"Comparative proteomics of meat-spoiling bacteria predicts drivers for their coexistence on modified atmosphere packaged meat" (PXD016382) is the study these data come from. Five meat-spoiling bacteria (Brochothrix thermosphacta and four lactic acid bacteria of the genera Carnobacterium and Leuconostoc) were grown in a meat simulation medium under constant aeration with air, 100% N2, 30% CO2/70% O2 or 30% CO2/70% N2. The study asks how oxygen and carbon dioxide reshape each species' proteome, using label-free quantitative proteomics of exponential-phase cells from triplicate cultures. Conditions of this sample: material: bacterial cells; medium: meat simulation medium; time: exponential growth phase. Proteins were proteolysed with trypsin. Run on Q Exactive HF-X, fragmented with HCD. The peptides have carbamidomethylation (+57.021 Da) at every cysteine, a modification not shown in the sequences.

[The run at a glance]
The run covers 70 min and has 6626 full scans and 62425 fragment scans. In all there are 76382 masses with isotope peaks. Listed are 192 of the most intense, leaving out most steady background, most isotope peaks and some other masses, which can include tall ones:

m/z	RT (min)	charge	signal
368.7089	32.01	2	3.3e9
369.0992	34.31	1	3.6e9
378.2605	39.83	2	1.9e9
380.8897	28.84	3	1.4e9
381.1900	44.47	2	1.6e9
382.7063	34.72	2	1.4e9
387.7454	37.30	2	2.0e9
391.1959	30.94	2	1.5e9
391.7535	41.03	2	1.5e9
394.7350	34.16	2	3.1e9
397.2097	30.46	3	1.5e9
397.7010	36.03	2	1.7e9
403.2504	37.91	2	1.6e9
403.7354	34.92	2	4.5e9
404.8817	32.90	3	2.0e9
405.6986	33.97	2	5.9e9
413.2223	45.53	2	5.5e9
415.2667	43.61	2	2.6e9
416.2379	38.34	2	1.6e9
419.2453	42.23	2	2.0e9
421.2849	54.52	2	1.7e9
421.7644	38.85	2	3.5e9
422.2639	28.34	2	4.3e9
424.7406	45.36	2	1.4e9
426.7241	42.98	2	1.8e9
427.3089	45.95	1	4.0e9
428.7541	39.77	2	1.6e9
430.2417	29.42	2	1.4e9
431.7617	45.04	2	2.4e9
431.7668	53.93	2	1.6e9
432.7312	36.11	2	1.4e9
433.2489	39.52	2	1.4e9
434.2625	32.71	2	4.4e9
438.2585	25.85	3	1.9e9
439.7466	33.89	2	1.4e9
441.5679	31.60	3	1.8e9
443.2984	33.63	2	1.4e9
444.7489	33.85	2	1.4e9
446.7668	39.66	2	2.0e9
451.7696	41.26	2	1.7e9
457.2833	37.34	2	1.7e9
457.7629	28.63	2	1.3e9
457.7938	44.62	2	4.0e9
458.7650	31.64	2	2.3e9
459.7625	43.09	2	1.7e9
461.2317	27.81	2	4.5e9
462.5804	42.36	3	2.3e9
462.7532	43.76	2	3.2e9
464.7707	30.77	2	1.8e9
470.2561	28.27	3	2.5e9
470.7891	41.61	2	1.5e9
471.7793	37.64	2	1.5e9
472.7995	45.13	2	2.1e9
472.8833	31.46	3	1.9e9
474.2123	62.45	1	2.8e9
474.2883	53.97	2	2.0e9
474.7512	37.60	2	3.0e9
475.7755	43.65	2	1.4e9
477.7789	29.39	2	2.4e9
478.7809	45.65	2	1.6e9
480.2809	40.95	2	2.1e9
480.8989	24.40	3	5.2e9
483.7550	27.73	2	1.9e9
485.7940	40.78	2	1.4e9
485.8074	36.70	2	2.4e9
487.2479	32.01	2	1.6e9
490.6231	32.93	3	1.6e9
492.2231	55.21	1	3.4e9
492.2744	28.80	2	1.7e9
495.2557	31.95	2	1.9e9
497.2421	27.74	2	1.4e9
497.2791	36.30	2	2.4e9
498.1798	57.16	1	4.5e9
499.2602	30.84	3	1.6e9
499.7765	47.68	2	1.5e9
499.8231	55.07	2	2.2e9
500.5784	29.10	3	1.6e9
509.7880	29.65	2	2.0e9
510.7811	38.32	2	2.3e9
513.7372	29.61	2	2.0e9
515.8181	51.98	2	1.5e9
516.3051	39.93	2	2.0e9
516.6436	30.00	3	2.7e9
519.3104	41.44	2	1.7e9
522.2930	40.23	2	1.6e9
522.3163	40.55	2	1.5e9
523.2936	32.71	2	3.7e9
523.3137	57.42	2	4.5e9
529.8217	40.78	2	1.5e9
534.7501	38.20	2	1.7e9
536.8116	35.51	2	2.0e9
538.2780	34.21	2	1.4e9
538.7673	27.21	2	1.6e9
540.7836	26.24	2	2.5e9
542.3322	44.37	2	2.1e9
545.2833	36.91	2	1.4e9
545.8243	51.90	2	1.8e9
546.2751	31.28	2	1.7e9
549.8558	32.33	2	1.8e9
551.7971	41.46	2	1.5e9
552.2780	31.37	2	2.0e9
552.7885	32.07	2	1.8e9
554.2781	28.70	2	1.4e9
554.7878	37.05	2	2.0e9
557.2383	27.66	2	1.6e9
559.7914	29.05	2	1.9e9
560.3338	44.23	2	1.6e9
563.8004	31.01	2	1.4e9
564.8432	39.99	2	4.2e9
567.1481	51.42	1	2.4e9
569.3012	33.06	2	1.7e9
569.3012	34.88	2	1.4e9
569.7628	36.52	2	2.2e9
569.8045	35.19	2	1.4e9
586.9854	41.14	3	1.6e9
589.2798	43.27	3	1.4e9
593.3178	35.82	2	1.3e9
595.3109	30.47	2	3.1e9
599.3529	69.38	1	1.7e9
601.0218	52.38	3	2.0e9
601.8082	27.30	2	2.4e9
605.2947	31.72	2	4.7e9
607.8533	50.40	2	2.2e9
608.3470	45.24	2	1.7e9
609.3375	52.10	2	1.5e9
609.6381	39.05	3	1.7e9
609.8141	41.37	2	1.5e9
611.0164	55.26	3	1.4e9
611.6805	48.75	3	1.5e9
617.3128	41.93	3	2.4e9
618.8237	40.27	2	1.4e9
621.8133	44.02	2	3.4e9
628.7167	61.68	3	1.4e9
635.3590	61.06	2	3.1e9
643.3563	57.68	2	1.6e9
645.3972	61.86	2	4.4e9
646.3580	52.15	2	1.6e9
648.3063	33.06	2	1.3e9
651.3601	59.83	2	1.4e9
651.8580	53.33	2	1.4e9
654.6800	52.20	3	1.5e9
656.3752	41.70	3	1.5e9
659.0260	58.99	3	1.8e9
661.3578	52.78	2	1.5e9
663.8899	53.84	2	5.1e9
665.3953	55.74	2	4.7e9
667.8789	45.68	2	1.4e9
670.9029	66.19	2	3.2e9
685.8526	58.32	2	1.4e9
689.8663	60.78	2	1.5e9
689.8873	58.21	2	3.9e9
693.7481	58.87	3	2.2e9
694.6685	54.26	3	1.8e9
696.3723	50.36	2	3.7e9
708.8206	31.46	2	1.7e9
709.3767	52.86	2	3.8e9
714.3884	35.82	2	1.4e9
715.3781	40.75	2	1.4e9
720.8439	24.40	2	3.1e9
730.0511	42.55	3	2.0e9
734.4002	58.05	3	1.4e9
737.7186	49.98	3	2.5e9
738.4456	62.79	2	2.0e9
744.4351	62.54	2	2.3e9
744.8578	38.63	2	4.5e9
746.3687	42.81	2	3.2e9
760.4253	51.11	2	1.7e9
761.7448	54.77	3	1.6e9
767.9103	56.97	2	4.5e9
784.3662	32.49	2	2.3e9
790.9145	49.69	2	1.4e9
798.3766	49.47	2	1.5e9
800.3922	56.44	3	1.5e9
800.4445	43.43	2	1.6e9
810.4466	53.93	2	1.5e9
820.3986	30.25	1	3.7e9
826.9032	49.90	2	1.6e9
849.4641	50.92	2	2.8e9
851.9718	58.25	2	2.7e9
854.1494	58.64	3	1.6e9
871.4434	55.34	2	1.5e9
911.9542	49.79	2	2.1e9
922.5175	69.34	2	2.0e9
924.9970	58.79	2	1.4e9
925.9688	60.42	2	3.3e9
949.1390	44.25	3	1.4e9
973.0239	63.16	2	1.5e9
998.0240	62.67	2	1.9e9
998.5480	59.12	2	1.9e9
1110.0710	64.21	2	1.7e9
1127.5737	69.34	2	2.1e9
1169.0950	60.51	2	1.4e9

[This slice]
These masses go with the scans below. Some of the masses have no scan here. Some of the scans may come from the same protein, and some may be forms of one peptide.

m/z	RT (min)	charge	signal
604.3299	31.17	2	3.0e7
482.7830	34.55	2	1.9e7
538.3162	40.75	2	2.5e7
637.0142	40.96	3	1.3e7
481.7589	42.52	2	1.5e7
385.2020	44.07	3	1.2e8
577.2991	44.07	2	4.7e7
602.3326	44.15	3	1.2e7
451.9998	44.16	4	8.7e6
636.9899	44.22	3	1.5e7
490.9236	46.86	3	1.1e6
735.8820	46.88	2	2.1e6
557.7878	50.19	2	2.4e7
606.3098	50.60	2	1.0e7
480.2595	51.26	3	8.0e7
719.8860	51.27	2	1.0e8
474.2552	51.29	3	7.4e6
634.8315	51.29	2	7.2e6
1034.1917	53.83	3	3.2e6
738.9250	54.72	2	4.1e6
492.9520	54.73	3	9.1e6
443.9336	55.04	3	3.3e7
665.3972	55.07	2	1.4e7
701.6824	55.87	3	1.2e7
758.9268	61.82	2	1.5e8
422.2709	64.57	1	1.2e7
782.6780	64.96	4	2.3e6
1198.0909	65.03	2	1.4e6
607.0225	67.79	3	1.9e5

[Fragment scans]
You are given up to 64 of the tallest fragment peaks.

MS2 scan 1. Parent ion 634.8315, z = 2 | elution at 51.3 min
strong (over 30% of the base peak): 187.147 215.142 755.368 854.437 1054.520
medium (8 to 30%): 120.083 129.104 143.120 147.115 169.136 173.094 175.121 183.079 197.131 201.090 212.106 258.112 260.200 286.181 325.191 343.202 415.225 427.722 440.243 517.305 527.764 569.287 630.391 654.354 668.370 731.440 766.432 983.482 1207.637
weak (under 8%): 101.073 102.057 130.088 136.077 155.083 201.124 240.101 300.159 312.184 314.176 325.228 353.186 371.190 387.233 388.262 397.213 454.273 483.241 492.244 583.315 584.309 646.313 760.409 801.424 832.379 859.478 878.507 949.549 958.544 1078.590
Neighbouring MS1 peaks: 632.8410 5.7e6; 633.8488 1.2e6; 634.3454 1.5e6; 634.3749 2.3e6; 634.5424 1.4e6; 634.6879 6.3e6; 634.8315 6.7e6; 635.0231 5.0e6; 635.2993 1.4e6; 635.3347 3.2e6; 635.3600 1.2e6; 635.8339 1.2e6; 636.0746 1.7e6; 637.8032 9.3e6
Call: TLAEVWEQHR [confident]
From: Mannose-6-phosphate isomerase (manA, A0AAW9JL77)
Assigned peaks: 187.147 (a2) | 755.368 (y5) | 215.142 (b2) | 1054.520 (y8) | 854.437 (y6) | 983.482 (y7) | 201.090 (int AE) | 527.764 (y8++) | 569.287 (y4) | 258.112 (int EQ) | 286.181 (b3) | 415.225 (b4) | 183.079 (int AE-H2O) | 173.094 (int AE-CO) | 175.121 (y1) | 440.243 (y3) | 197.131 (b2-H2O) | 427.722 (y6++) | 312.184 (y2) | 101.073 (immonium Q) | 300.159 (int AEV) | 584.309 (y9++) | 102.057 (immonium E) | 492.244 (y7++) | 397.213 (b4-H2O) | 240.101 (int EQ-H2O) | 483.241 (y7-H2O++) | 314.176 (int LAE)

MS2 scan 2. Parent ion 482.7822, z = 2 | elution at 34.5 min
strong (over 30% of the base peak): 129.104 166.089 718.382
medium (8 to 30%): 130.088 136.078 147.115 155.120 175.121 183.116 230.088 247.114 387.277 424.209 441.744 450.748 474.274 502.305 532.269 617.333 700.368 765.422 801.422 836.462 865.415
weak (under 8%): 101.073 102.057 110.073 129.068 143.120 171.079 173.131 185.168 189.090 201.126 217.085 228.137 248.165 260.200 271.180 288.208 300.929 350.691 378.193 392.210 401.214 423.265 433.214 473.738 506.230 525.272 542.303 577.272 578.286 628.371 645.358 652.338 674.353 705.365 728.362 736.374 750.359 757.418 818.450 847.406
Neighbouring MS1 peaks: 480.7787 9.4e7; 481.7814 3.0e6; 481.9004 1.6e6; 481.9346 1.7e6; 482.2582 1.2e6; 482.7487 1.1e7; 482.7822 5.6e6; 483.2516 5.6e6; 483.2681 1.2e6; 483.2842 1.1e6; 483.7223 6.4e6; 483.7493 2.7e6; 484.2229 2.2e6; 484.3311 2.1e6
Call: KALNDYIK [confident]
From: Uncharacterized protein (RAK27_18575, A0AAW9K4E5)
Assigned peaks: 129.104 (y1-H2O) | 147.115 (y1) | 836.462 (y7) | 801.422 (b7-NH3) | 136.078 (immonium Y) | 130.088 (y1-NH3) | 765.422 (y6) | 474.274 (parent-NH3++) | 183.116 (b2-NH3) | 401.214 (b7-NH3++) | 423.265 (y3) | 705.365 (b6) | 542.303 (b5) | 260.200 (y2) | 652.338 (y5) | 818.450 (b7) | 525.272 (b5-NH3) | 506.230 (int LNDY)
Apparently also in the isolation window: VM[Oxidation]TDDVIR (2+), giving 175.121 (y1) | 247.114 (b2) | 288.208 (y2) | 387.277 (y3) | 502.305 (y4) | 617.333 (y5) | 718.382 (y6) | 865.415 (y7)

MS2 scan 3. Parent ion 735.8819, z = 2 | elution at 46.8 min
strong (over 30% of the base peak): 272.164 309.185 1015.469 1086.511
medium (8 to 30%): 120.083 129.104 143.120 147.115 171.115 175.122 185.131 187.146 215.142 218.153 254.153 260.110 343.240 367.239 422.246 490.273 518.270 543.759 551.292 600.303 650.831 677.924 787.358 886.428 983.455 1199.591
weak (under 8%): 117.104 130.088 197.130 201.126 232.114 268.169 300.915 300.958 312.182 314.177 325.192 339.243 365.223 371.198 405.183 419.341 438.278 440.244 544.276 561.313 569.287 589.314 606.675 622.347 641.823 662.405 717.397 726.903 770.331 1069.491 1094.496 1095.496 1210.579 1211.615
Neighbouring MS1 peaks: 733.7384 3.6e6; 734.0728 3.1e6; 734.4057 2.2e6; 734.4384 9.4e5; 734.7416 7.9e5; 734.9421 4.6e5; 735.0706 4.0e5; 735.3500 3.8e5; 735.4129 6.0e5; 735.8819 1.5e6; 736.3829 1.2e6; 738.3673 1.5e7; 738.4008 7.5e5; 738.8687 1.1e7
Relative to scan 1, this peptide measures about 202.10 Da heavier. The peaks in common include scan 1's y1, y2, y3 and y4.
Call: GLTLAEVW[Dioxidation]EQHR [fairly confident]
From: Mannose-6-phosphate isomerase (manA, A0AAW9JL77)
Assigned peaks: 1086.511 (y8) | 1015.469 (y7) | 272.164 (b3) | 886.428 (y6) | 143.120 (a2) | 254.153 (b3-H2O) | 787.358 (y5) | 171.115 (b2) | 175.122 (y1) | 367.239 (b4-H2O) | 187.146 (int LT-CO) | 185.131 (int LA) | 543.759 (y8++) | 650.831 (y10++) | 1199.591 (y9) | 215.142 (int LT) | 600.303 (y9++) | 312.182 (y2) | 569.287 (y4) | 770.331 (y5-NH3) | 197.130 (int LT-H2O) | 440.244 (y3) | 438.278 (b5-H2O) | 1069.491 (y8-NH3) | 314.177 (int LAE) | 641.823 (y10-H2O++)

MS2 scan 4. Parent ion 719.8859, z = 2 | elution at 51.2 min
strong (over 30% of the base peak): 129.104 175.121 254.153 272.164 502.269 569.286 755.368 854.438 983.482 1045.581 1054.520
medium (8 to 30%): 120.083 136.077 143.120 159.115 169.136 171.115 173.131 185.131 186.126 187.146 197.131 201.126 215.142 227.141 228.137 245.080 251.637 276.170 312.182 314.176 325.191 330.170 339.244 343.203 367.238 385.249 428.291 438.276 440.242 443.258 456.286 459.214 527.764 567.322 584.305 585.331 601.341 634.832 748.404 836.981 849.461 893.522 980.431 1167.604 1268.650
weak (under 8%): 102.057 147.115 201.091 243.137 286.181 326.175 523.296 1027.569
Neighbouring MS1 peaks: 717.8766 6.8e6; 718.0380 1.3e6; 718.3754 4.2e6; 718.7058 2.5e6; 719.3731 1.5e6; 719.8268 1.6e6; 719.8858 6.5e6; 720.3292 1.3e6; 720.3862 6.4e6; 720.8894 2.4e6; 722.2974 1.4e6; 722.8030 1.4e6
Against scan 3, this peptide measures about 31.99 Da lighter. Shared peaks include that scan's b2, b3, y1, y2, y3 and y4. Shifted by that mass, divided by the ion's charge: scan 3's y5 to 755.368, y6 to 854.438, y7 to 983.482, y8 to 1054.520, y8++ to 527.764.
Call: GLTLAEVWEQHR [confident]
From: Mannose-6-phosphate isomerase (manA, A0AAW9JL77)
Assigned peaks: 1054.520 (y8) | 755.368 (y5) | 983.482 (y7) | 272.164 (b3) | 854.438 (y6) | 254.153 (b3-H2O) | 569.286 (y4) | 175.121 (y1) | 171.115 (b2) | 143.120 (a2) | 367.238 (b4-H2O) | 440.242 (y3) | 1167.604 (y9) | 187.146 (int LT-CO) | 215.142 (int LT) | 634.832 (y10++) | 527.764 (y8++) | 197.131 (int LT-H2O) | 584.305 (y9++) | 312.182 (y2) | 438.276 (b5-H2O) | 314.176 (int LAE) | 385.249 (b4) | 567.322 (b6-H2O) | 1268.650 (y10) | 585.331 (b6) | 428.291 (a5) | 185.131 (int LA) | 456.286 (b5) | 201.091 (int AE) | 286.181 (int TLA) | 102.057 (immonium E)

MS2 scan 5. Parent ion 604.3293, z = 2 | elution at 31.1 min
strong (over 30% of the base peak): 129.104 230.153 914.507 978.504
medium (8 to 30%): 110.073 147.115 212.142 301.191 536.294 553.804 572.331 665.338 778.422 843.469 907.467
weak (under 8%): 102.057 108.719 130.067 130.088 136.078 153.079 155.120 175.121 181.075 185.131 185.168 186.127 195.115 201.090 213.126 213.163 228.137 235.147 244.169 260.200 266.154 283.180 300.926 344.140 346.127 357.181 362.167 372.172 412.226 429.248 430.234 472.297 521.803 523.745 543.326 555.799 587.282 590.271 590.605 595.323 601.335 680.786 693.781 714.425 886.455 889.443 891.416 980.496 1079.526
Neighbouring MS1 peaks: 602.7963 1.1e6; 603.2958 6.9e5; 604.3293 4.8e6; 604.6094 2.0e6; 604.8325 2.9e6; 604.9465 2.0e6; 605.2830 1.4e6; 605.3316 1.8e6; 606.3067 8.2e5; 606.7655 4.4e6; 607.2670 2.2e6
Call: TKAELETM[Oxidation]IR [confident]
From: Mannose-6-phosphate isomerase (manA, A0AAW9JL77)
Assigned peaks: 978.504 (y8) | 230.153 (b2) | 914.507 (y8-CH4SO) | 907.467 (y7) | 778.422 (y6) | 665.338 (y5) | 301.191 (b3) | 553.804 (y9++) | 572.331 (parent-CH4SO++) | 212.142 (b2-H2O) | 536.294 (y4) | 843.469 (y7-CH4SO) | 595.323 (parent-H2O++) | 714.425 (y6-CH4SO) | 175.121 (y1) | 283.180 (b3-H2O) | 430.234 (b4) | 601.335 (y5-CH4SO) | 543.326 (b5) | 213.126 (b2-NH3) | 472.297 (y4-CH4SO) | 521.803 (y9-CH4SO++) | 201.090 (int AE) | 102.057 (immonium E) | 412.226 (b4-H2O)

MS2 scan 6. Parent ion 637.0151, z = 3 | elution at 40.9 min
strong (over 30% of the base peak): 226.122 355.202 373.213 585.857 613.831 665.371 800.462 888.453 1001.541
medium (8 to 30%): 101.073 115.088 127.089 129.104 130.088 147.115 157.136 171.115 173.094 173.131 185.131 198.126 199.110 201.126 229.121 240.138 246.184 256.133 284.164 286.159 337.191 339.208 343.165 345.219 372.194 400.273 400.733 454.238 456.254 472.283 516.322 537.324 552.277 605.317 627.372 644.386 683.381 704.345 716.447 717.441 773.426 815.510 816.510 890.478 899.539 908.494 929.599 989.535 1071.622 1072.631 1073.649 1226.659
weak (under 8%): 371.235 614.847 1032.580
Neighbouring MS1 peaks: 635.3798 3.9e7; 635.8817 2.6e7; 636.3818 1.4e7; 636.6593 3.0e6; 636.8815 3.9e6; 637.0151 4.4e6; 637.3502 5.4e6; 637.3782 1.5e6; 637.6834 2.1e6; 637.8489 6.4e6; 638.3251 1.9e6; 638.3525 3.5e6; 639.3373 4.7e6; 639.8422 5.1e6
Call: EKNPTLPQIDEQGNVVK [confident]
From: Uncharacterized protein (RAK27_18575, A0AAW9K4E5)
Assigned peaks: 888.453 (y8) | 226.122 (b4-H2O++) | 613.831 (y11++) | 665.371 (b6-H2O) | 1001.541 (y9) | 129.104 (y1-H2O) | 683.381 (b6) | 147.115 (y1) | 773.426 (y7) | 516.322 (y5) | 240.138 (b2-H2O) | 605.317 (y11-NH3++) | 644.386 (y6) | 173.131 (y3++) | 908.494 (b8) | 246.184 (y2) | 339.208 (int LPQ) | 101.073 (immonium Q) | 130.088 (y1-NH3) | 1226.659 (y11) | 454.238 (int PQID) | 890.478 (b8-H2O) | 372.194 (b3)
Apparently also in the isolation window: VTTAVPLTDVQK (2+), giving 201.126 (b2) | 373.213 (b4) | 472.283 (b5) | 800.462 (y7) | 1071.622 (y10)

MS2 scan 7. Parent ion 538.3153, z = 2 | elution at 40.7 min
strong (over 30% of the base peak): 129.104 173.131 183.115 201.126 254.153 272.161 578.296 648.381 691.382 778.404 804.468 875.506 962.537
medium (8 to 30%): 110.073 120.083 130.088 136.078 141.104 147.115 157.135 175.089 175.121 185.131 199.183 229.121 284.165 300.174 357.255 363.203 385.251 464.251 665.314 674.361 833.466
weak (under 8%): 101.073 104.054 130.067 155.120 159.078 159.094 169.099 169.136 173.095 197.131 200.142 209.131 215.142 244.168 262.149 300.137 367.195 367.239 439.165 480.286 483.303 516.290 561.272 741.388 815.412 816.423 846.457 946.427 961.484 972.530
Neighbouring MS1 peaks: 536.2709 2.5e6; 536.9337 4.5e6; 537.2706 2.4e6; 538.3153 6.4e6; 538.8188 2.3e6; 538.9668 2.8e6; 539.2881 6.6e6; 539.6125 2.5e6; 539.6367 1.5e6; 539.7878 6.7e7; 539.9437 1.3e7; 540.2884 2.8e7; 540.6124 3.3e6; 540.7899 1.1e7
Call: LSALLNTTSR [confident]
From: Uncharacterized protein (RAK27_18575, A0AAW9K4E5)
Assigned peaks: 691.382 (y6) | 578.296 (y5) | 254.153 (b3-H2O) | 875.506 (y8) | 962.537 (y9) | 201.126 (b2) | 804.468 (y7) | 183.115 (b2-H2O) | 272.161 (b3) | 173.131 (a2) | 464.251 (y4) | 385.251 (b4) | 157.135 (int AL-CO) | 175.121 (y1) | 357.255 (a4) | 185.131 (int AL) | 363.203 (y3) | 674.361 (y6-NH3) | 561.272 (y5-NH3) | 367.239 (b4-H2O) | 244.168 (a3) | 159.078 (int SA)

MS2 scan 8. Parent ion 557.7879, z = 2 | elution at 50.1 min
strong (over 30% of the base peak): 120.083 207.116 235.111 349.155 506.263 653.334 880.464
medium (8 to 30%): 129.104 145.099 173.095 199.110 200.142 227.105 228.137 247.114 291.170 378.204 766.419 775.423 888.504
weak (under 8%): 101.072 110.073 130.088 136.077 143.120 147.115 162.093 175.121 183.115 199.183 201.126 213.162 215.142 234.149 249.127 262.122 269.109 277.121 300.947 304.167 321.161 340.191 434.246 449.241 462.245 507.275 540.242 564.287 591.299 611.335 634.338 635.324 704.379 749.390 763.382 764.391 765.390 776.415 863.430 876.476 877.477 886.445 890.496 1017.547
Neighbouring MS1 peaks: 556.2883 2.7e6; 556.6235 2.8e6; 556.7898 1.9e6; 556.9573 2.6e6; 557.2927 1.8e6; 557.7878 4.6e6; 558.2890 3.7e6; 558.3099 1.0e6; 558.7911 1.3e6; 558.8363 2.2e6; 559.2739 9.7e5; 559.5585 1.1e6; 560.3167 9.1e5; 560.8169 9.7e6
Call: SFNIFGASGSK [confident]
From: Uncharacterized protein (RAK27_18575, A0AAW9K4E5)
Assigned peaks: 207.116 (a2) | 653.334 (y7) | 120.083 (immonium F) | 506.263 (y6) | 880.464 (y9) | 349.155 (b3) | 235.111 (b2) | 200.142 (int NI-CO) | 766.419 (y8) | 378.204 (y4) | 129.104 (y1-H2O) | 228.137 (int NI) | 291.170 (y3) | 147.115 (y1) | 863.430 (y9-NH3) | 462.245 (b4) | 434.246 (a4) | 262.122 (int FN) | 449.241 (y5) | 591.299 (b5-H2O) | 635.324 (y7-H2O) | 749.390 (y8-NH3) | 234.149 (y2) | 321.161 (a3) | 130.088 (y1-NH3)

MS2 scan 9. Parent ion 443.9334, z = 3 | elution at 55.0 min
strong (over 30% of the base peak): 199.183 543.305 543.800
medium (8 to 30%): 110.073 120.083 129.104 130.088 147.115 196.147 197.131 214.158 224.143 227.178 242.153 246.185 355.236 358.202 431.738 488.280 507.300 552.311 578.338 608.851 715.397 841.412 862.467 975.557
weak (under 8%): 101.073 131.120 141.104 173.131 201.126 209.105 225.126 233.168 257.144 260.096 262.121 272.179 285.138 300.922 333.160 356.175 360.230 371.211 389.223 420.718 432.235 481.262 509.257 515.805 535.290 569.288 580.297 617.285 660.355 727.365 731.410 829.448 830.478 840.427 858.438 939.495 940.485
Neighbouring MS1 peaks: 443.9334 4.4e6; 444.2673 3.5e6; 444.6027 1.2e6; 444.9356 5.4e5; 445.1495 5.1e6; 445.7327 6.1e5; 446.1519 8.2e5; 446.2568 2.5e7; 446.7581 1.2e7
Call: LIQLFHAFNVK [confident]
From: P-type Ca(2+) transporter (RAK27_10050, A0AAW9K9P9)
Assigned peaks: 199.183 (a2) | 543.800 (y9-NH3++) | 147.115 (y1) | 242.153 (int IQ) | 578.338 (y5) | 862.467 (y7) | 358.202 (y6++) | 129.104 (y1-H2O) | 214.158 (int IQ-CO) | 715.397 (y6) | 120.083 (immonium F) | 130.088 (y1-NH3) | 110.073 (immonium H) | 227.178 (b2) | 431.738 (y7++) | 507.300 (y4) | 552.311 (y9++) | 975.557 (y8) | 488.280 (y8++) | 608.851 (y10++) | 246.185 (y2) | 355.236 (b3) | 360.230 (y3) | 101.073 (immonium Q) | 389.223 (int QLF) | 285.138 (int FH) | 333.160 (int AFN) | 356.175 (int FHA) | 209.105 (int HA) | 257.144 (int FH-CO) | 262.121 (int FN)

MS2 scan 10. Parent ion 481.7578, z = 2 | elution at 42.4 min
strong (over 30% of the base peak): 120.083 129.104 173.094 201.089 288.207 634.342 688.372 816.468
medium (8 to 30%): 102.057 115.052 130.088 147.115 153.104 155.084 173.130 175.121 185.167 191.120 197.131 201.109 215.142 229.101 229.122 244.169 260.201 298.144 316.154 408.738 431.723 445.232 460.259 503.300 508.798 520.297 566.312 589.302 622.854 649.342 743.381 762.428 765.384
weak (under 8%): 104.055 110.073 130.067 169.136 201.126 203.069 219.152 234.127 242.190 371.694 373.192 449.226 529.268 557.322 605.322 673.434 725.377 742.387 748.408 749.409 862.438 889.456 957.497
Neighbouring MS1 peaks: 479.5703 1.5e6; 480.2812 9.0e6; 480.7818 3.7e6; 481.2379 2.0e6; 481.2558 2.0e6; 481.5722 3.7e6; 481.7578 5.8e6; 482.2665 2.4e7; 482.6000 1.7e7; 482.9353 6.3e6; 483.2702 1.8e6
Call: AELETMIR [confident]
From: Mannose-6-phosphate isomerase (manA, A0AAW9JL77)
Assigned peaks: 288.207 (y2) | 173.094 (a2) | 201.089 (b2) | 102.057 (immonium E) | 762.428 (y6) | 175.121 (y1) | 520.297 (y4) | 649.342 (y5) | 104.055 (immonium M)
Apparently also in the isolation window: AEIDSLKVEGDLR (3+), giving 460.259 (y4) | 589.302 (y5) | 688.372 (y6) | 816.468 (y7)

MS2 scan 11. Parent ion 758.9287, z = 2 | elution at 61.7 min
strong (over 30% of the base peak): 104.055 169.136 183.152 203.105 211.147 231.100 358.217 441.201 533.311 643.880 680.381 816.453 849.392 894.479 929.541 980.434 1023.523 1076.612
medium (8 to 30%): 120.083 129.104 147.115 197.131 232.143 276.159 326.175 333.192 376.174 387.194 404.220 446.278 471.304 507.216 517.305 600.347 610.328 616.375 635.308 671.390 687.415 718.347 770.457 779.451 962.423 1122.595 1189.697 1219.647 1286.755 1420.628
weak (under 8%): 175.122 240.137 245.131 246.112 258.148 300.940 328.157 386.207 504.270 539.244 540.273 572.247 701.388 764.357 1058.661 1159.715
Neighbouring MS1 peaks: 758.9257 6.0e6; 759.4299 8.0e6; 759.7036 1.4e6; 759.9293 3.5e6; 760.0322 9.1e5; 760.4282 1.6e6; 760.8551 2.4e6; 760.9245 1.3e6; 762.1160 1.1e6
Call: TEPLFLEAVLQEK [confident]
From: Mannose-6-phosphate isomerase (manA, A0AAW9JL77)
Assigned peaks: 1076.612 (y9) | 643.880 (y11++) | 203.105 (a2) | 231.100 (b2) | 929.541 (y8) | 358.217 (int PLF) | 816.453 (y7) | 129.104 (y1-H2O) | 687.415 (y6) | 517.305 (y4) | 1286.755 (y11) | 120.083 (immonium F) | 404.220 (y3) | 616.375 (y5) | 1189.697 (y10) | 600.347 (int PLFLE) | 387.194 (y3-NH3) | 471.304 (int PLFL) | 276.159 (y2) | 147.115 (y1) | 258.148 (y2-H2O) | 328.157 (b3) | 386.207 (y3-H2O)

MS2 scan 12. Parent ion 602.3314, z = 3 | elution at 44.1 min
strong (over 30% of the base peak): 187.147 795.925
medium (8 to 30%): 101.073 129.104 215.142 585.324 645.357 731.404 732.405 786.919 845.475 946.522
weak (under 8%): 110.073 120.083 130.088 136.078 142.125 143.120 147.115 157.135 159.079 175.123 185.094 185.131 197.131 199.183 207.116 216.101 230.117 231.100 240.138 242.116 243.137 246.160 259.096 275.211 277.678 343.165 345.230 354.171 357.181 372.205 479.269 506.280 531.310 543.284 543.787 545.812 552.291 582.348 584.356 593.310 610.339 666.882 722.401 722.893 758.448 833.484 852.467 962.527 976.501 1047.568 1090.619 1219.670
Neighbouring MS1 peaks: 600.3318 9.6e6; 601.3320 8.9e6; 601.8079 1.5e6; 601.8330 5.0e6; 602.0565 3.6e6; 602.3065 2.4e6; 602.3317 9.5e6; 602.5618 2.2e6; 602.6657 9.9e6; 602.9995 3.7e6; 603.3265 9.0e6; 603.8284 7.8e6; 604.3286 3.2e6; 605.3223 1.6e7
Call: TIEEIEKETESQLKK [confident]
From: Uncharacterized protein (RAK27_18575, A0AAW9K4E5)
Assigned peaks: 187.147 (a2) | 795.925 (y13++) | 215.142 (b2) | 129.104 (y1-H2O) | 786.919 (y13-H2O++) | 101.073 (immonium Q) | 731.404 (y12++) | 147.115 (y1) | 259.096 (int EE) | 666.882 (y11++) | 962.527 (y8) | 833.484 (y7) | 130.088 (y1-NH3) | 275.211 (y2) | 545.812 (y9++) | 852.467 (y14++) | 1090.619 (y9) | 610.339 (y10++) | 722.401 (y12-H2O++) | 216.101 (int SQ) | 231.100 (int ET) | 197.131 (b2-H2O) | 243.137 (int IE) | 1219.670 (y10) | 722.893 (y12-NH3++)

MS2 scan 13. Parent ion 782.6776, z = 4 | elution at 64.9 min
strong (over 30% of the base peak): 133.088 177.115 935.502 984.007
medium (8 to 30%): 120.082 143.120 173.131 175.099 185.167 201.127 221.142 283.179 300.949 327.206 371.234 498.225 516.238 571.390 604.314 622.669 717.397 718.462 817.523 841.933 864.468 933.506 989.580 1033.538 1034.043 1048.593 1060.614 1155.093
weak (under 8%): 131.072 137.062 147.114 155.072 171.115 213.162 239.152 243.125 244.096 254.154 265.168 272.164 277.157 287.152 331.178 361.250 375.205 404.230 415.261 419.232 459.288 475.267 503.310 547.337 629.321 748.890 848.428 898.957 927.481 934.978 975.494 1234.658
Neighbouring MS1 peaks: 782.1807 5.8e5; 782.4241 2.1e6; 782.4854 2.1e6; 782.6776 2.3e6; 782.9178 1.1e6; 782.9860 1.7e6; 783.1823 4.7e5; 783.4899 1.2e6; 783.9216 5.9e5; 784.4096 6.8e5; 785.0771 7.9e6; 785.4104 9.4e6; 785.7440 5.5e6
Call: GLTLAEVWEQHREVFGNVAGDVFPLLTK at M+2 [fairly confident]
From: Mannose-6-phosphate isomerase (manA, A0AAW9JL77)
Assigned peaks: 984.007 (b17++) | 571.390 (y5) | 989.580 (y9) | 718.462 (y6) | 1034.043 (b18++ isotope) | 120.082 (immonium F) | 1033.538 (b18++) | 143.120 (a2) | 1155.093 (b21++) | 1060.614 (y10) | 817.523 (y7) | 272.164 (b3) | 171.115 (b2) | 244.096 (int AGD) | 254.154 (b3-H2O) | 975.494 (b17-NH3++) | 361.250 (y3) | 147.114 (y1)

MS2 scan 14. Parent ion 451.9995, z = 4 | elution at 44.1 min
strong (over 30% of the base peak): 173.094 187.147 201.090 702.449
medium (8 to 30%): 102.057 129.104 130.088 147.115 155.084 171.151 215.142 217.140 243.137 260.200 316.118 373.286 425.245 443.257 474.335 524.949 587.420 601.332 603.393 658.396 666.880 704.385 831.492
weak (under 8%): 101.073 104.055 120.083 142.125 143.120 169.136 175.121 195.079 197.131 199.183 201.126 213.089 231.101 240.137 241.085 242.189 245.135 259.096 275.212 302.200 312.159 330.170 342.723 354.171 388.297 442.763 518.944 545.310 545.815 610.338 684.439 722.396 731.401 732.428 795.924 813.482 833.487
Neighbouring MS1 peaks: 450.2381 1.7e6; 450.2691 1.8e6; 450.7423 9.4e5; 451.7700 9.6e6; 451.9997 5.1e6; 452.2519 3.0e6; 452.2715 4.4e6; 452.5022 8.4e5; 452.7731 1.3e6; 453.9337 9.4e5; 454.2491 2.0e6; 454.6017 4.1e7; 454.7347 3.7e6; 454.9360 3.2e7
Same neutral mass as scan 12, in a different charge state and at about the same time. Shared peaks include that scan's y1, y2, y7, y9++, y10++, y11++, y12++ and y13++.
Call: TIEEIEKETESQLKK [confident]
From: Uncharacterized protein (RAK27_18575, A0AAW9K4E5)
Assigned peaks: 187.147 (a2) | 129.104 (y1-H2O) | 102.057 (immonium E) | 147.115 (y1) | 215.142 (b2) | 666.880 (y11++) | 603.393 (y5) | 130.088 (y1-NH3) | 601.332 (y10-H2O++) | 101.073 (immonium Q) | 731.401 (y12++) | 610.338 (y10++) | 545.815 (y9++) | 795.924 (y13++) | 388.297 (y3) | 732.428 (y6) | 302.200 (y5++) | 275.212 (y2) | 833.487 (y7) | 197.131 (b2-H2O) | 722.396 (y12-H2O++)
Apparently also in the isolation window: AEDITLLK (2+), giving 201.090 (b2) | 260.200 (y2) | 316.118 (b3) | 373.286 (y3) | 474.335 (y4) | 587.420 (y5) | 702.449 (y6) | 831.492 (y7)

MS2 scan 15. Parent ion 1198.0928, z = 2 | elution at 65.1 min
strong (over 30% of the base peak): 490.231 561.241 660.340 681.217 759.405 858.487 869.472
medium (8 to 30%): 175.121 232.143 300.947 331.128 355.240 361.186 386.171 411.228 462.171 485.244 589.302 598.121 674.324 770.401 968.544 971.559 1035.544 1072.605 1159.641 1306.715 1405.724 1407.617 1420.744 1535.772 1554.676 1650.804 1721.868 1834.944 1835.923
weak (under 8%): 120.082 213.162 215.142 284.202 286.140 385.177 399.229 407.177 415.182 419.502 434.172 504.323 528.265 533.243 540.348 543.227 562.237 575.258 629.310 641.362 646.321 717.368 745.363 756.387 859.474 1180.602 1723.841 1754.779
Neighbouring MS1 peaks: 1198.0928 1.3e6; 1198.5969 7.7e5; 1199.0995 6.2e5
Call: GASDMVLADDNFSTIVVAVEEGR [confident]
From: P-type Ca(2+) transporter (RAK27_10050, A0AAW9K9P9)
Assigned peaks: 660.340 (y6) | 490.231 (y4) | 759.405 (y7) | 858.487 (y8) | 561.241 (b6) | 1721.868 (y16) | 1650.804 (y15) | 1159.641 (y11) | 1834.944 (y17) | 462.171 (b5) | 589.302 (y5) | 1306.715 (y12) | 674.324 (b7) | 1535.772 (y14) | 361.186 (y3) | 232.143 (y2) | 1072.605 (y10) | 331.128 (b4) | 971.559 (y9) | 175.121 (y1) | 1420.744 (y13) | 120.082 (immonium F) | 284.202 (int VLA) | 745.363 (b8) | 717.368 (a8) | 399.229 (int VLAD) | 533.243 (a6) | 543.227 (b6-H2O) | 434.172 (a5) | 213.162 (int VL) | 215.142 (int TI)

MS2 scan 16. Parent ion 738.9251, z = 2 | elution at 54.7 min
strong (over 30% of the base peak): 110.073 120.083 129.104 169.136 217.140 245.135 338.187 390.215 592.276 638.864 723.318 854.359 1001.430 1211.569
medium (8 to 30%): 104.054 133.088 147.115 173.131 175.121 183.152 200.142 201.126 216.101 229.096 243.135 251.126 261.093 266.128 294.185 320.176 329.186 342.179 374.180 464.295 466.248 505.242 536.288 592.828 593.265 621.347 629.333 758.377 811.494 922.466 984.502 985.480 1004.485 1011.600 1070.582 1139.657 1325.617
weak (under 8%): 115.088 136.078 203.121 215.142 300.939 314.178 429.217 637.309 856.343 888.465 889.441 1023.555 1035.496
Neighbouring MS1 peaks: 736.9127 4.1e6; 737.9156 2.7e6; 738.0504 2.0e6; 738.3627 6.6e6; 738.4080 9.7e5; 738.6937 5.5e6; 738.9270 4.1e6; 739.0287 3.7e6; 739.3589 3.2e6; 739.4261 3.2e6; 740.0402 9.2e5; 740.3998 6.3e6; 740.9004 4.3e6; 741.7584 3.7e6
Call: SIHQSIFTVGIFK [confident]
From: P-type Ca(2+) transporter (RAK27_10050, A0AAW9K9P9)
Assigned peaks: 638.864 (y11++) | 129.104 (y1-H2O) | 120.083 (immonium F) | 110.073 (immonium H) | 338.187 (b3) | 294.185 (y2) | 1011.600 (y9) | 1139.657 (y10) | 320.176 (b3-H2O) | 173.131 (a2) | 147.115 (y1) | 464.295 (y4) | 466.248 (b4) | 201.126 (b2) | 329.186 (int QSI) | 1070.582 (b10)
Apparently also in the isolation window: LMESLDAKNPIFMMSDSGAR (3+), giving 175.121 (y1) | 245.135 (b2) | 374.180 (b3) | 390.215 (y4) | 505.242 (y5) | 592.276 (y6) | 723.318 (y7) | 854.359 (y8) | 888.465 (b8) | 1001.430 (y9) | 1211.569 (y11) | 1325.617 (y12)

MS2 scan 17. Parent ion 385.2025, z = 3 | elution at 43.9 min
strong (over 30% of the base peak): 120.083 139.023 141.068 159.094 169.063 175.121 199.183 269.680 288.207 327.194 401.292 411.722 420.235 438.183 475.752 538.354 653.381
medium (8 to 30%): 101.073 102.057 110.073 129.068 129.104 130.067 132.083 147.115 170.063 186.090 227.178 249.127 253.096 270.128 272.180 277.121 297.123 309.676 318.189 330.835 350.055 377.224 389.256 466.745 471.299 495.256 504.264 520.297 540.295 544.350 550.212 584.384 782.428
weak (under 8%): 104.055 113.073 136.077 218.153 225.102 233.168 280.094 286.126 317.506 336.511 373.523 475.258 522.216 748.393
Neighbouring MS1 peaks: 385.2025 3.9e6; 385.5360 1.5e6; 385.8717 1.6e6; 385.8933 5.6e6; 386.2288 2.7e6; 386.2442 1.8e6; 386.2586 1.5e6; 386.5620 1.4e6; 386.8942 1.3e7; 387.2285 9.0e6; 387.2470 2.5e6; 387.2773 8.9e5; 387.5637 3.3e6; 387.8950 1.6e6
Call: EGQWDHLLR [confident]
From: Mannose-6-phosphate isomerase (manA, A0AAW9JL77)
Assigned peaks: 475.752 (y7-NH3++) | 327.194 (y5++) | 169.063 (b2-H2O) | 401.292 (y3) | 411.722 (y6-NH3++) | 653.381 (y5) | 269.680 (y4++) | 288.207 (y2) | 175.121 (y1) | 159.094 (immonium W) | 420.235 (y6++) | 199.183 (int LL-CO) | 538.354 (y4) | 186.090 (int GQ) | 110.073 (immonium H) | 253.096 (int DH) | 318.189 (y5-H2O++) | 297.123 (b3-H2O) | 101.073 (immonium Q) | 504.264 (y8-NH3++) | 102.057 (a1) | 227.178 (int LL) | 225.102 (int DH-CO) | 475.258 (y7-H2O++)

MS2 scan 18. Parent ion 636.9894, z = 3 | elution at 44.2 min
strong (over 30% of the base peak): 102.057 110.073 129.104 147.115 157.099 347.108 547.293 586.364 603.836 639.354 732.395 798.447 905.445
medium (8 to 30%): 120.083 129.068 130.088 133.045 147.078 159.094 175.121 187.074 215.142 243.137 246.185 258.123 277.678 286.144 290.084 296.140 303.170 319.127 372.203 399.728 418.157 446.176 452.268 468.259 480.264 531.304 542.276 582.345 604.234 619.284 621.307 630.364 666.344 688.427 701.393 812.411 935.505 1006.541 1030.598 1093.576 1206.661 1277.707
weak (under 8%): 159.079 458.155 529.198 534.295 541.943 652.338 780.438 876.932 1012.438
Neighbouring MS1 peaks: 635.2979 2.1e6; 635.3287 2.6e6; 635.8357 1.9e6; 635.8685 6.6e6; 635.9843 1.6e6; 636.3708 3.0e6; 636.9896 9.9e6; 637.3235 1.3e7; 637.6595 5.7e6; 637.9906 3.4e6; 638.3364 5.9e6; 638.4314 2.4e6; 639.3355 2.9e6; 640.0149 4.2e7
Call: VGECWAISAHPN[Deamidated]GPSVVK [confident]
From: Mannose-6-phosphate isomerase (manA, A0AAW9JL77)
Assigned peaks: 798.447 (y8) | 639.354 (y13++) | 586.364 (y6) | 157.099 (b2) | 732.395 (y14++) | 110.073 (immonium H) | 147.115 (y1) | 129.104 (a2) | 547.293 (y11++) | 603.836 (y12++) | 347.108 (int GEC) | 905.445 (y17++) | 102.057 (immonium E) | 286.144 (b3) | 133.045 (immonium C(cam)) | 812.411 (y15++) | 246.185 (y2) | 1093.576 (y11) | 418.157 (int CWA) | 159.094 (immonium W) | 130.088 (y1-NH3) | 187.074 (int GE) | 399.728 (y8++) | 701.393 (y7) | 290.084 (int EC) | 446.176 (b4) | 468.259 (y9++) | 296.140 (int SAH) | 935.505 (y9) | 542.276 (y15+++ isotope) | 1206.661 (y12) | 1006.541 (y10) | 1277.707 (y13) | 780.438 (y8-H2O) | 541.943 (y15+++) | 159.079 (int SA) | 876.932 (y16++)

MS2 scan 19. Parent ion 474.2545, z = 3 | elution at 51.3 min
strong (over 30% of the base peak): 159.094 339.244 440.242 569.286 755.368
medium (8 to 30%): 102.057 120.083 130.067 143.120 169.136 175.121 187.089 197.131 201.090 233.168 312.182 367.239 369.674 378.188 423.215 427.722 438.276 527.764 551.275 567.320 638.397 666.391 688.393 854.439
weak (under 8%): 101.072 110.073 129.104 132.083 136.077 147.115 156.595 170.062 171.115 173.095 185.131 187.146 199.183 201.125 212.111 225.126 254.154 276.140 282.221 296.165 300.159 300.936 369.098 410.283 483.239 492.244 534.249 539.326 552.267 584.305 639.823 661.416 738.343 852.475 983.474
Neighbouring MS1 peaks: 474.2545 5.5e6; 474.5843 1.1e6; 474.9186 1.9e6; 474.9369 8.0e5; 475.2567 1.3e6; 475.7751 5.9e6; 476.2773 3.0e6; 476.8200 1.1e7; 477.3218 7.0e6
Compared with scan 4, the neutral mass is about 18.02 Da lighter. Shared peaks include that scan's y2, y3, y4, y5, y6, y7, y8++ and y9++. Moved by the same mass: that scan's b3 to 254.154, b4 to 367.239, b5 to 438.276, b6 to 567.320.
Call: GLT[Dehydrated]LAEVWEQHR [fairly confident]
From: Mannose-6-phosphate isomerase (manA, A0AAW9JL77)
Assigned peaks: 159.094 (immonium W) | 569.286 (y4) | 755.368 (y5) | 339.244 (a4) | 440.242 (y3) | 666.391 (b7) | 175.121 (y1) | 567.320 (b6) | 527.764 (y8++) | 312.182 (y2) | 378.188 (y5++) | 201.090 (int AE) | 197.131 (int LT[Dehydrated]) | 369.674 (y5-NH3++) | 102.057 (immonium E) | 551.275 (y4-H2O) | 169.136 (int LT[Dehydrated]-CO) | 143.120 (a2) | 854.439 (y6) | 638.397 (a7) | 427.722 (y6++) | 423.215 (y3-NH3) | 438.276 (b5) | 367.239 (b4) | 483.239 (y7-H2O++) | 492.244 (y7++) | 539.326 (a6) | 276.140 (y4-H2O++) | 738.343 (y5-NH3) | 110.073 (immonium H) | 212.111 (y3-NH3++) | 983.474 (y7) | 185.131 (int LA) | 584.305 (y9++) | 173.095 (int AE-CO) | 410.283 (a5) | 254.154 (b3) | 852.475 (b8) | 171.115 (b2) | 300.159 (int AEV) | 101.072 (immonium Q) | 156.595 (y2++)

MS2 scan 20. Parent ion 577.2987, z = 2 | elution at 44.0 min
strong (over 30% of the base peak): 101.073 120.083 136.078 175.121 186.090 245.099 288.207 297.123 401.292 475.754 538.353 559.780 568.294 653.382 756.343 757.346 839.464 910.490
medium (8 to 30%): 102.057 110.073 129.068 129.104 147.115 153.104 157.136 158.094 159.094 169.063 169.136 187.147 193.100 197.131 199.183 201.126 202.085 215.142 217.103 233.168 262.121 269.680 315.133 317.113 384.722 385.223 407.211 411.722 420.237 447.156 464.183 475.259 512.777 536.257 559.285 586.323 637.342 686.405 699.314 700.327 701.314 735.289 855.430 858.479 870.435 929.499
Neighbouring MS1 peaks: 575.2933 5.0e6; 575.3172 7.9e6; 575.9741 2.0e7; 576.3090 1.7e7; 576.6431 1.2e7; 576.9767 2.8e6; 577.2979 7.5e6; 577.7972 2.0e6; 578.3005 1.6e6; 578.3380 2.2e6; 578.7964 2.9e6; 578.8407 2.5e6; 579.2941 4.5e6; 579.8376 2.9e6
Same neutral mass as scan 17, at another charge and at about the same time. The peaks in common include scan 17's y1, y2, y3, y4, y4++, y5 and y6++.
Call: EGQWDHLLR [confident]
From: Mannose-6-phosphate isomerase (manA, A0AAW9JL77)
Assigned peaks: 568.294 (parent-H2O++) | 175.121 (y1) | 538.353 (y4) | 653.382 (y5) | 839.464 (y6) | 288.207 (y2) | 101.073 (immonium Q) | 475.754 (y7-NH3++) | 297.123 (b3-H2O) | 401.292 (y3) | 186.090 (int GQ) | 159.094 (immonium W) | 512.777 (y8++) | 169.063 (b2-H2O) | 315.133 (b3) | 420.237 (y6++) | 475.259 (y7-H2O++) | 102.057 (a1) | 735.289 (b6-H2O) | 269.680 (y4++) | 110.073 (immonium H) | 411.722 (y6-NH3++) | 158.094 (y1-NH3)
Apparently also in the isolation window: TLKDAGVTAIGYETMR (3+), giving 215.142 (b2) | 407.211 (y3) | 536.257 (y4) | 586.323 (b6) | 756.343 (y6)

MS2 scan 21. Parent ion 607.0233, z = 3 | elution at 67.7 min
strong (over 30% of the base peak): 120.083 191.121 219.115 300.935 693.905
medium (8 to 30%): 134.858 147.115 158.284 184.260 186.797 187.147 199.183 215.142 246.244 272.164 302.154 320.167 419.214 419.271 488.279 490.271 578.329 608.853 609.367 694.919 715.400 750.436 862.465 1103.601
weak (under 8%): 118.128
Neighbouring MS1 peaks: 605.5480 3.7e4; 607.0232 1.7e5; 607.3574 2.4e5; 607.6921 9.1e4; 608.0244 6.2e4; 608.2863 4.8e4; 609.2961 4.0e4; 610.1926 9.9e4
Relative to scan 9, this peptide measures about 489.27 Da heavier. Shared peaks include scan 9's y1, y5, y6, y7, y8++ and y10++.
Call: FATLGLIQLFHAFNVK [confident]
From: P-type Ca(2+) transporter (RAK27_10050, A0AAW9K9P9)
Assigned peaks: 120.083 (immonium F) | 191.121 (a2) | 219.115 (b2) | 693.905 (y12++) | 187.147 (int TL-CO) | 320.167 (b3) | 608.853 (y10++) | 715.400 (y6) | 578.329 (y5) | 862.465 (y7) | 215.142 (int TL) | 1103.601 (y9) | 272.164 (int TLG) | 302.154 (b3-H2O) | 147.115 (y1) | 490.271 (b5) | 488.279 (y8++)

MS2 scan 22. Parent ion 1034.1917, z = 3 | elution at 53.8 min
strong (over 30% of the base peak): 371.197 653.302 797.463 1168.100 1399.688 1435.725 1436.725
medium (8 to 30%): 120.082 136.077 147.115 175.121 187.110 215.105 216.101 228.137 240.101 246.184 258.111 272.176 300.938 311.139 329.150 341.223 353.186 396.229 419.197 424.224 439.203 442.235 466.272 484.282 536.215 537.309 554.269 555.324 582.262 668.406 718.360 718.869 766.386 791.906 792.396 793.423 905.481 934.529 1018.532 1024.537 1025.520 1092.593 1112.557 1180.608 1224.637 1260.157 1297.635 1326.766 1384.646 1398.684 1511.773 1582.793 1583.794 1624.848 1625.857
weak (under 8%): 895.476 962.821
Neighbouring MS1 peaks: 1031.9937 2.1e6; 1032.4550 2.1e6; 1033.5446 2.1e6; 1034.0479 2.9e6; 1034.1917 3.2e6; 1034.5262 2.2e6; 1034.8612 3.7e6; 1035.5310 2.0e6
Call: DVFGYAIPSDKVGECWAISAHPNGPSVVK [fairly confident]
From: Mannose-6-phosphate isomerase (manA, A0AAW9JL77)
Assigned peaks: 1168.100 (y22++) | 653.302 (b6) | 797.463 (y8) | 1224.637 (y23++) | 419.197 (b4) | 120.082 (immonium F) | 766.386 (b7) | 1092.593 (y11) | 1260.157 (y24++) | 187.110 (a2) | 147.115 (y1) | 582.262 (b5) | 215.105 (b2) | 934.529 (y9) | 554.269 (a5) | 439.203 (int FGYA) | 246.184 (y2) | 136.077 (immonium Y) | 1018.532 (y19++) | 962.821 (y27+++)
Apparently also in the isolation window: EQLIFPEVDYDTVDKVR (2+), giving 175.121 (y1) | 258.111 (b2) | 371.197 (b3) | 484.282 (b4) | 1435.725 (y12) | 1582.793 (y13)

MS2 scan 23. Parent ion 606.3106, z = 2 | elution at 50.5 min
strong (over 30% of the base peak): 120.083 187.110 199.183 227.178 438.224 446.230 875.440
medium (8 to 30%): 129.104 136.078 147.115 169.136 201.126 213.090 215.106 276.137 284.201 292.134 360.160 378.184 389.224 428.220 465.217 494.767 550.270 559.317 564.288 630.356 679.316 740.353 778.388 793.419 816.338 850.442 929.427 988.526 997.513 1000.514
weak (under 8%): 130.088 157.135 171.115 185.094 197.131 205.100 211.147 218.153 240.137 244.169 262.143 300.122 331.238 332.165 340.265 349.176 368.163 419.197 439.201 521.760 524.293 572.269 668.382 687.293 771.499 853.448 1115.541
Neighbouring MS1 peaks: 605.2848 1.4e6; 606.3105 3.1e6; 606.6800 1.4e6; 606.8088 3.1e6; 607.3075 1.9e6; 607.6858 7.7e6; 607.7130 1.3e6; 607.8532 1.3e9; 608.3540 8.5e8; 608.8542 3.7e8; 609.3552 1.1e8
Against scan 22, this peptide measures about 1888.95 Da lighter. Recurring here: that scan's b2, b4 and y1.
Call: DVFGYAIPSDK [confident]
From: Mannose-6-phosphate isomerase (manA, A0AAW9JL77)
Assigned peaks: 446.230 (y4) | 187.110 (a2) | 120.083 (immonium F) | 215.106 (b2) | 850.442 (y8) | 136.078 (immonium Y) | 630.356 (y6) | 129.104 (y1-H2O) | 997.513 (y9) | 147.115 (y1) | 793.419 (y7) | 559.317 (y5) | 428.220 (y4-H2O) | 292.134 (int GYA) | 439.201 (int FGYA) | 419.197 (b4) | 130.088 (y1-NH3) | 349.176 (y3) | 368.163 (int FGY) | 300.122 (int PSD) | 262.143 (y2)

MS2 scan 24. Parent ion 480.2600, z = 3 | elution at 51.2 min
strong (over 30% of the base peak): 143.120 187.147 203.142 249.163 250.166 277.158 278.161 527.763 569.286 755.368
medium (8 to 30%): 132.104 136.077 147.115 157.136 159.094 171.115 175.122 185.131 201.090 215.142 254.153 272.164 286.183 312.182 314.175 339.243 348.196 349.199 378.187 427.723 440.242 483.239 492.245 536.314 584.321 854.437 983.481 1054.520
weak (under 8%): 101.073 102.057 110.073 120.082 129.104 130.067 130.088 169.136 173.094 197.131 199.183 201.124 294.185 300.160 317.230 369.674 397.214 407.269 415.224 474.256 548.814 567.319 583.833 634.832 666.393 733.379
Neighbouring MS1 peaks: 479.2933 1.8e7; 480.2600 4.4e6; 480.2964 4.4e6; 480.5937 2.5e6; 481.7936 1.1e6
Same neutral mass as scan 4, in a different charge state and at about the same time. The peaks in common include that scan's y3, y4, y5, y6, y7, y8, y8++ and y10++.
Call: GLTLAEVWEQHR [confident]
From: Mannose-6-phosphate isomerase (manA, A0AAW9JL77)
Assigned peaks: 143.120 (a2) | 187.147 (int LT-CO) | 755.368 (y5) | 569.286 (y4) | 527.763 (y8++) | 215.142 (int LT) | 171.115 (b2) | 159.094 (immonium W) | 1054.520 (y8) | 854.437 (y6) | 440.242 (y3) | 201.090 (int AE) | 185.131 (int LA) | 175.122 (y1) | 427.723 (y6++) | 157.136 (int LA-CO) | 983.481 (y7) | 312.182 (y2) | 254.153 (b3-H2O) | 378.187 (y5++) | 272.164 (b3) | 314.175 (int LAE) | 483.239 (y7-H2O++) | 492.245 (y7++) | 415.224 (int TLAE) | 634.832 (y10++) | 173.094 (int AE-CO) | 300.160 (int AEV) | 666.393 (b7-H2O) | 567.319 (b6-H2O) | 369.674 (y5-NH3++) | 474.256 (parent-H2O+++) | 102.057 (immonium E) | 197.131 (int LT-H2O) | 110.073 (immonium H) | 101.073 (immonium Q)

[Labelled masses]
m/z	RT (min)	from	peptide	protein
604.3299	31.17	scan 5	TKAELETM[Oxidation]IR	manA
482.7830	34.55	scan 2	KALNDYIK	Uncharacterized protein (A0AAW9K4E5)
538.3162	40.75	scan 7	LSALLNTTSR	Uncharacterized protein (A0AAW9K4E5)
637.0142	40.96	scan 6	EKNPTLPQIDEQGNVVK	Uncharacterized protein (A0AAW9K4E5)
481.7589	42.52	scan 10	AELETMIR	manA
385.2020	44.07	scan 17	EGQWDHLLR	manA
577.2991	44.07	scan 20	EGQWDHLLR	manA
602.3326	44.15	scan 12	TIEEIEKETESQLKK	Uncharacterized protein (A0AAW9K4E5)
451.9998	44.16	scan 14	TIEEIEKETESQLKK	Uncharacterized protein (A0AAW9K4E5)
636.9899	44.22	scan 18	VGECWAISAHPN[Deamidated]GPSVVK	manA
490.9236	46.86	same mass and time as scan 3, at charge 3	GLTLAEVW[Dioxidation]EQHR	manA
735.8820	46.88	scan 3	GLTLAEVW[Dioxidation]EQHR	manA
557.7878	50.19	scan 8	SFNIFGASGSK	Uncharacterized protein (A0AAW9K4E5)
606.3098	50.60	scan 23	DVFGYAIPSDK	manA
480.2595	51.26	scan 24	GLTLAEVWEQHR	manA
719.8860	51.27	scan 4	GLTLAEVWEQHR	manA
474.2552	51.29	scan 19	GLT[Dehydrated]LAEVWEQHR	manA
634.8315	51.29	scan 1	TLAEVWEQHR	manA
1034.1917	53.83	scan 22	DVFGYAIPSDKVGECWAISAHPNGPSVVK	manA
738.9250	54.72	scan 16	SIHQSIFTVGIFK	P-type Ca(2+) transporter (A0AAW9K9P9)
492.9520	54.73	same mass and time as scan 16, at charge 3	SIHQSIFTVGIFK	P-type Ca(2+) transporter (A0AAW9K9P9)
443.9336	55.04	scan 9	LIQLFHAFNVK	P-type Ca(2+) transporter (A0AAW9K9P9)
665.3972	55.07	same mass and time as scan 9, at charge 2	LIQLFHAFNVK	P-type Ca(2+) transporter (A0AAW9K9P9)
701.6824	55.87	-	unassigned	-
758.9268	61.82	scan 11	TEPLFLEAVLQEK	manA
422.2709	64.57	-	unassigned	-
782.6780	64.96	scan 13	GLTLAEVWEQHREVFGNVAGDVFPLLTK at M+2	manA
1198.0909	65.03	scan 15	GASDMVLADDNFSTIVVAVEEGR	P-type Ca(2+) transporter (A0AAW9K9P9)
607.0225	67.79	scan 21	FATLGLIQLFHAFNVK	P-type Ca(2+) transporter (A0AAW9K9P9)

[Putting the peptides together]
- Scans 1, 3, 4, 5, 10, 11, 13, 17, 18, 19, 20, 22, 23 and 24: 10 peptides of Mannose-6-phosphate isomerase (manA, A0AAW9JL77). These scans cover residues 2-14, 23-51, 57-84 and 135-153 of its 320 residues.
- Scans 2, 6, 7, 8, 12 and 14: 5 peptides of Uncharacterized protein (RAK27_18575, A0AAW9K4E5). These scans cover residues 6-16, 85-94, 112-119 and 143-174 of its 180 residues.
- Scans 9, 15, 16 and 21: 4 peptides of P-type Ca(2+) transporter (RAK27_10050, A0AAW9K9P9). These scans cover residues 647-669 and 793-821 of its 888 residues.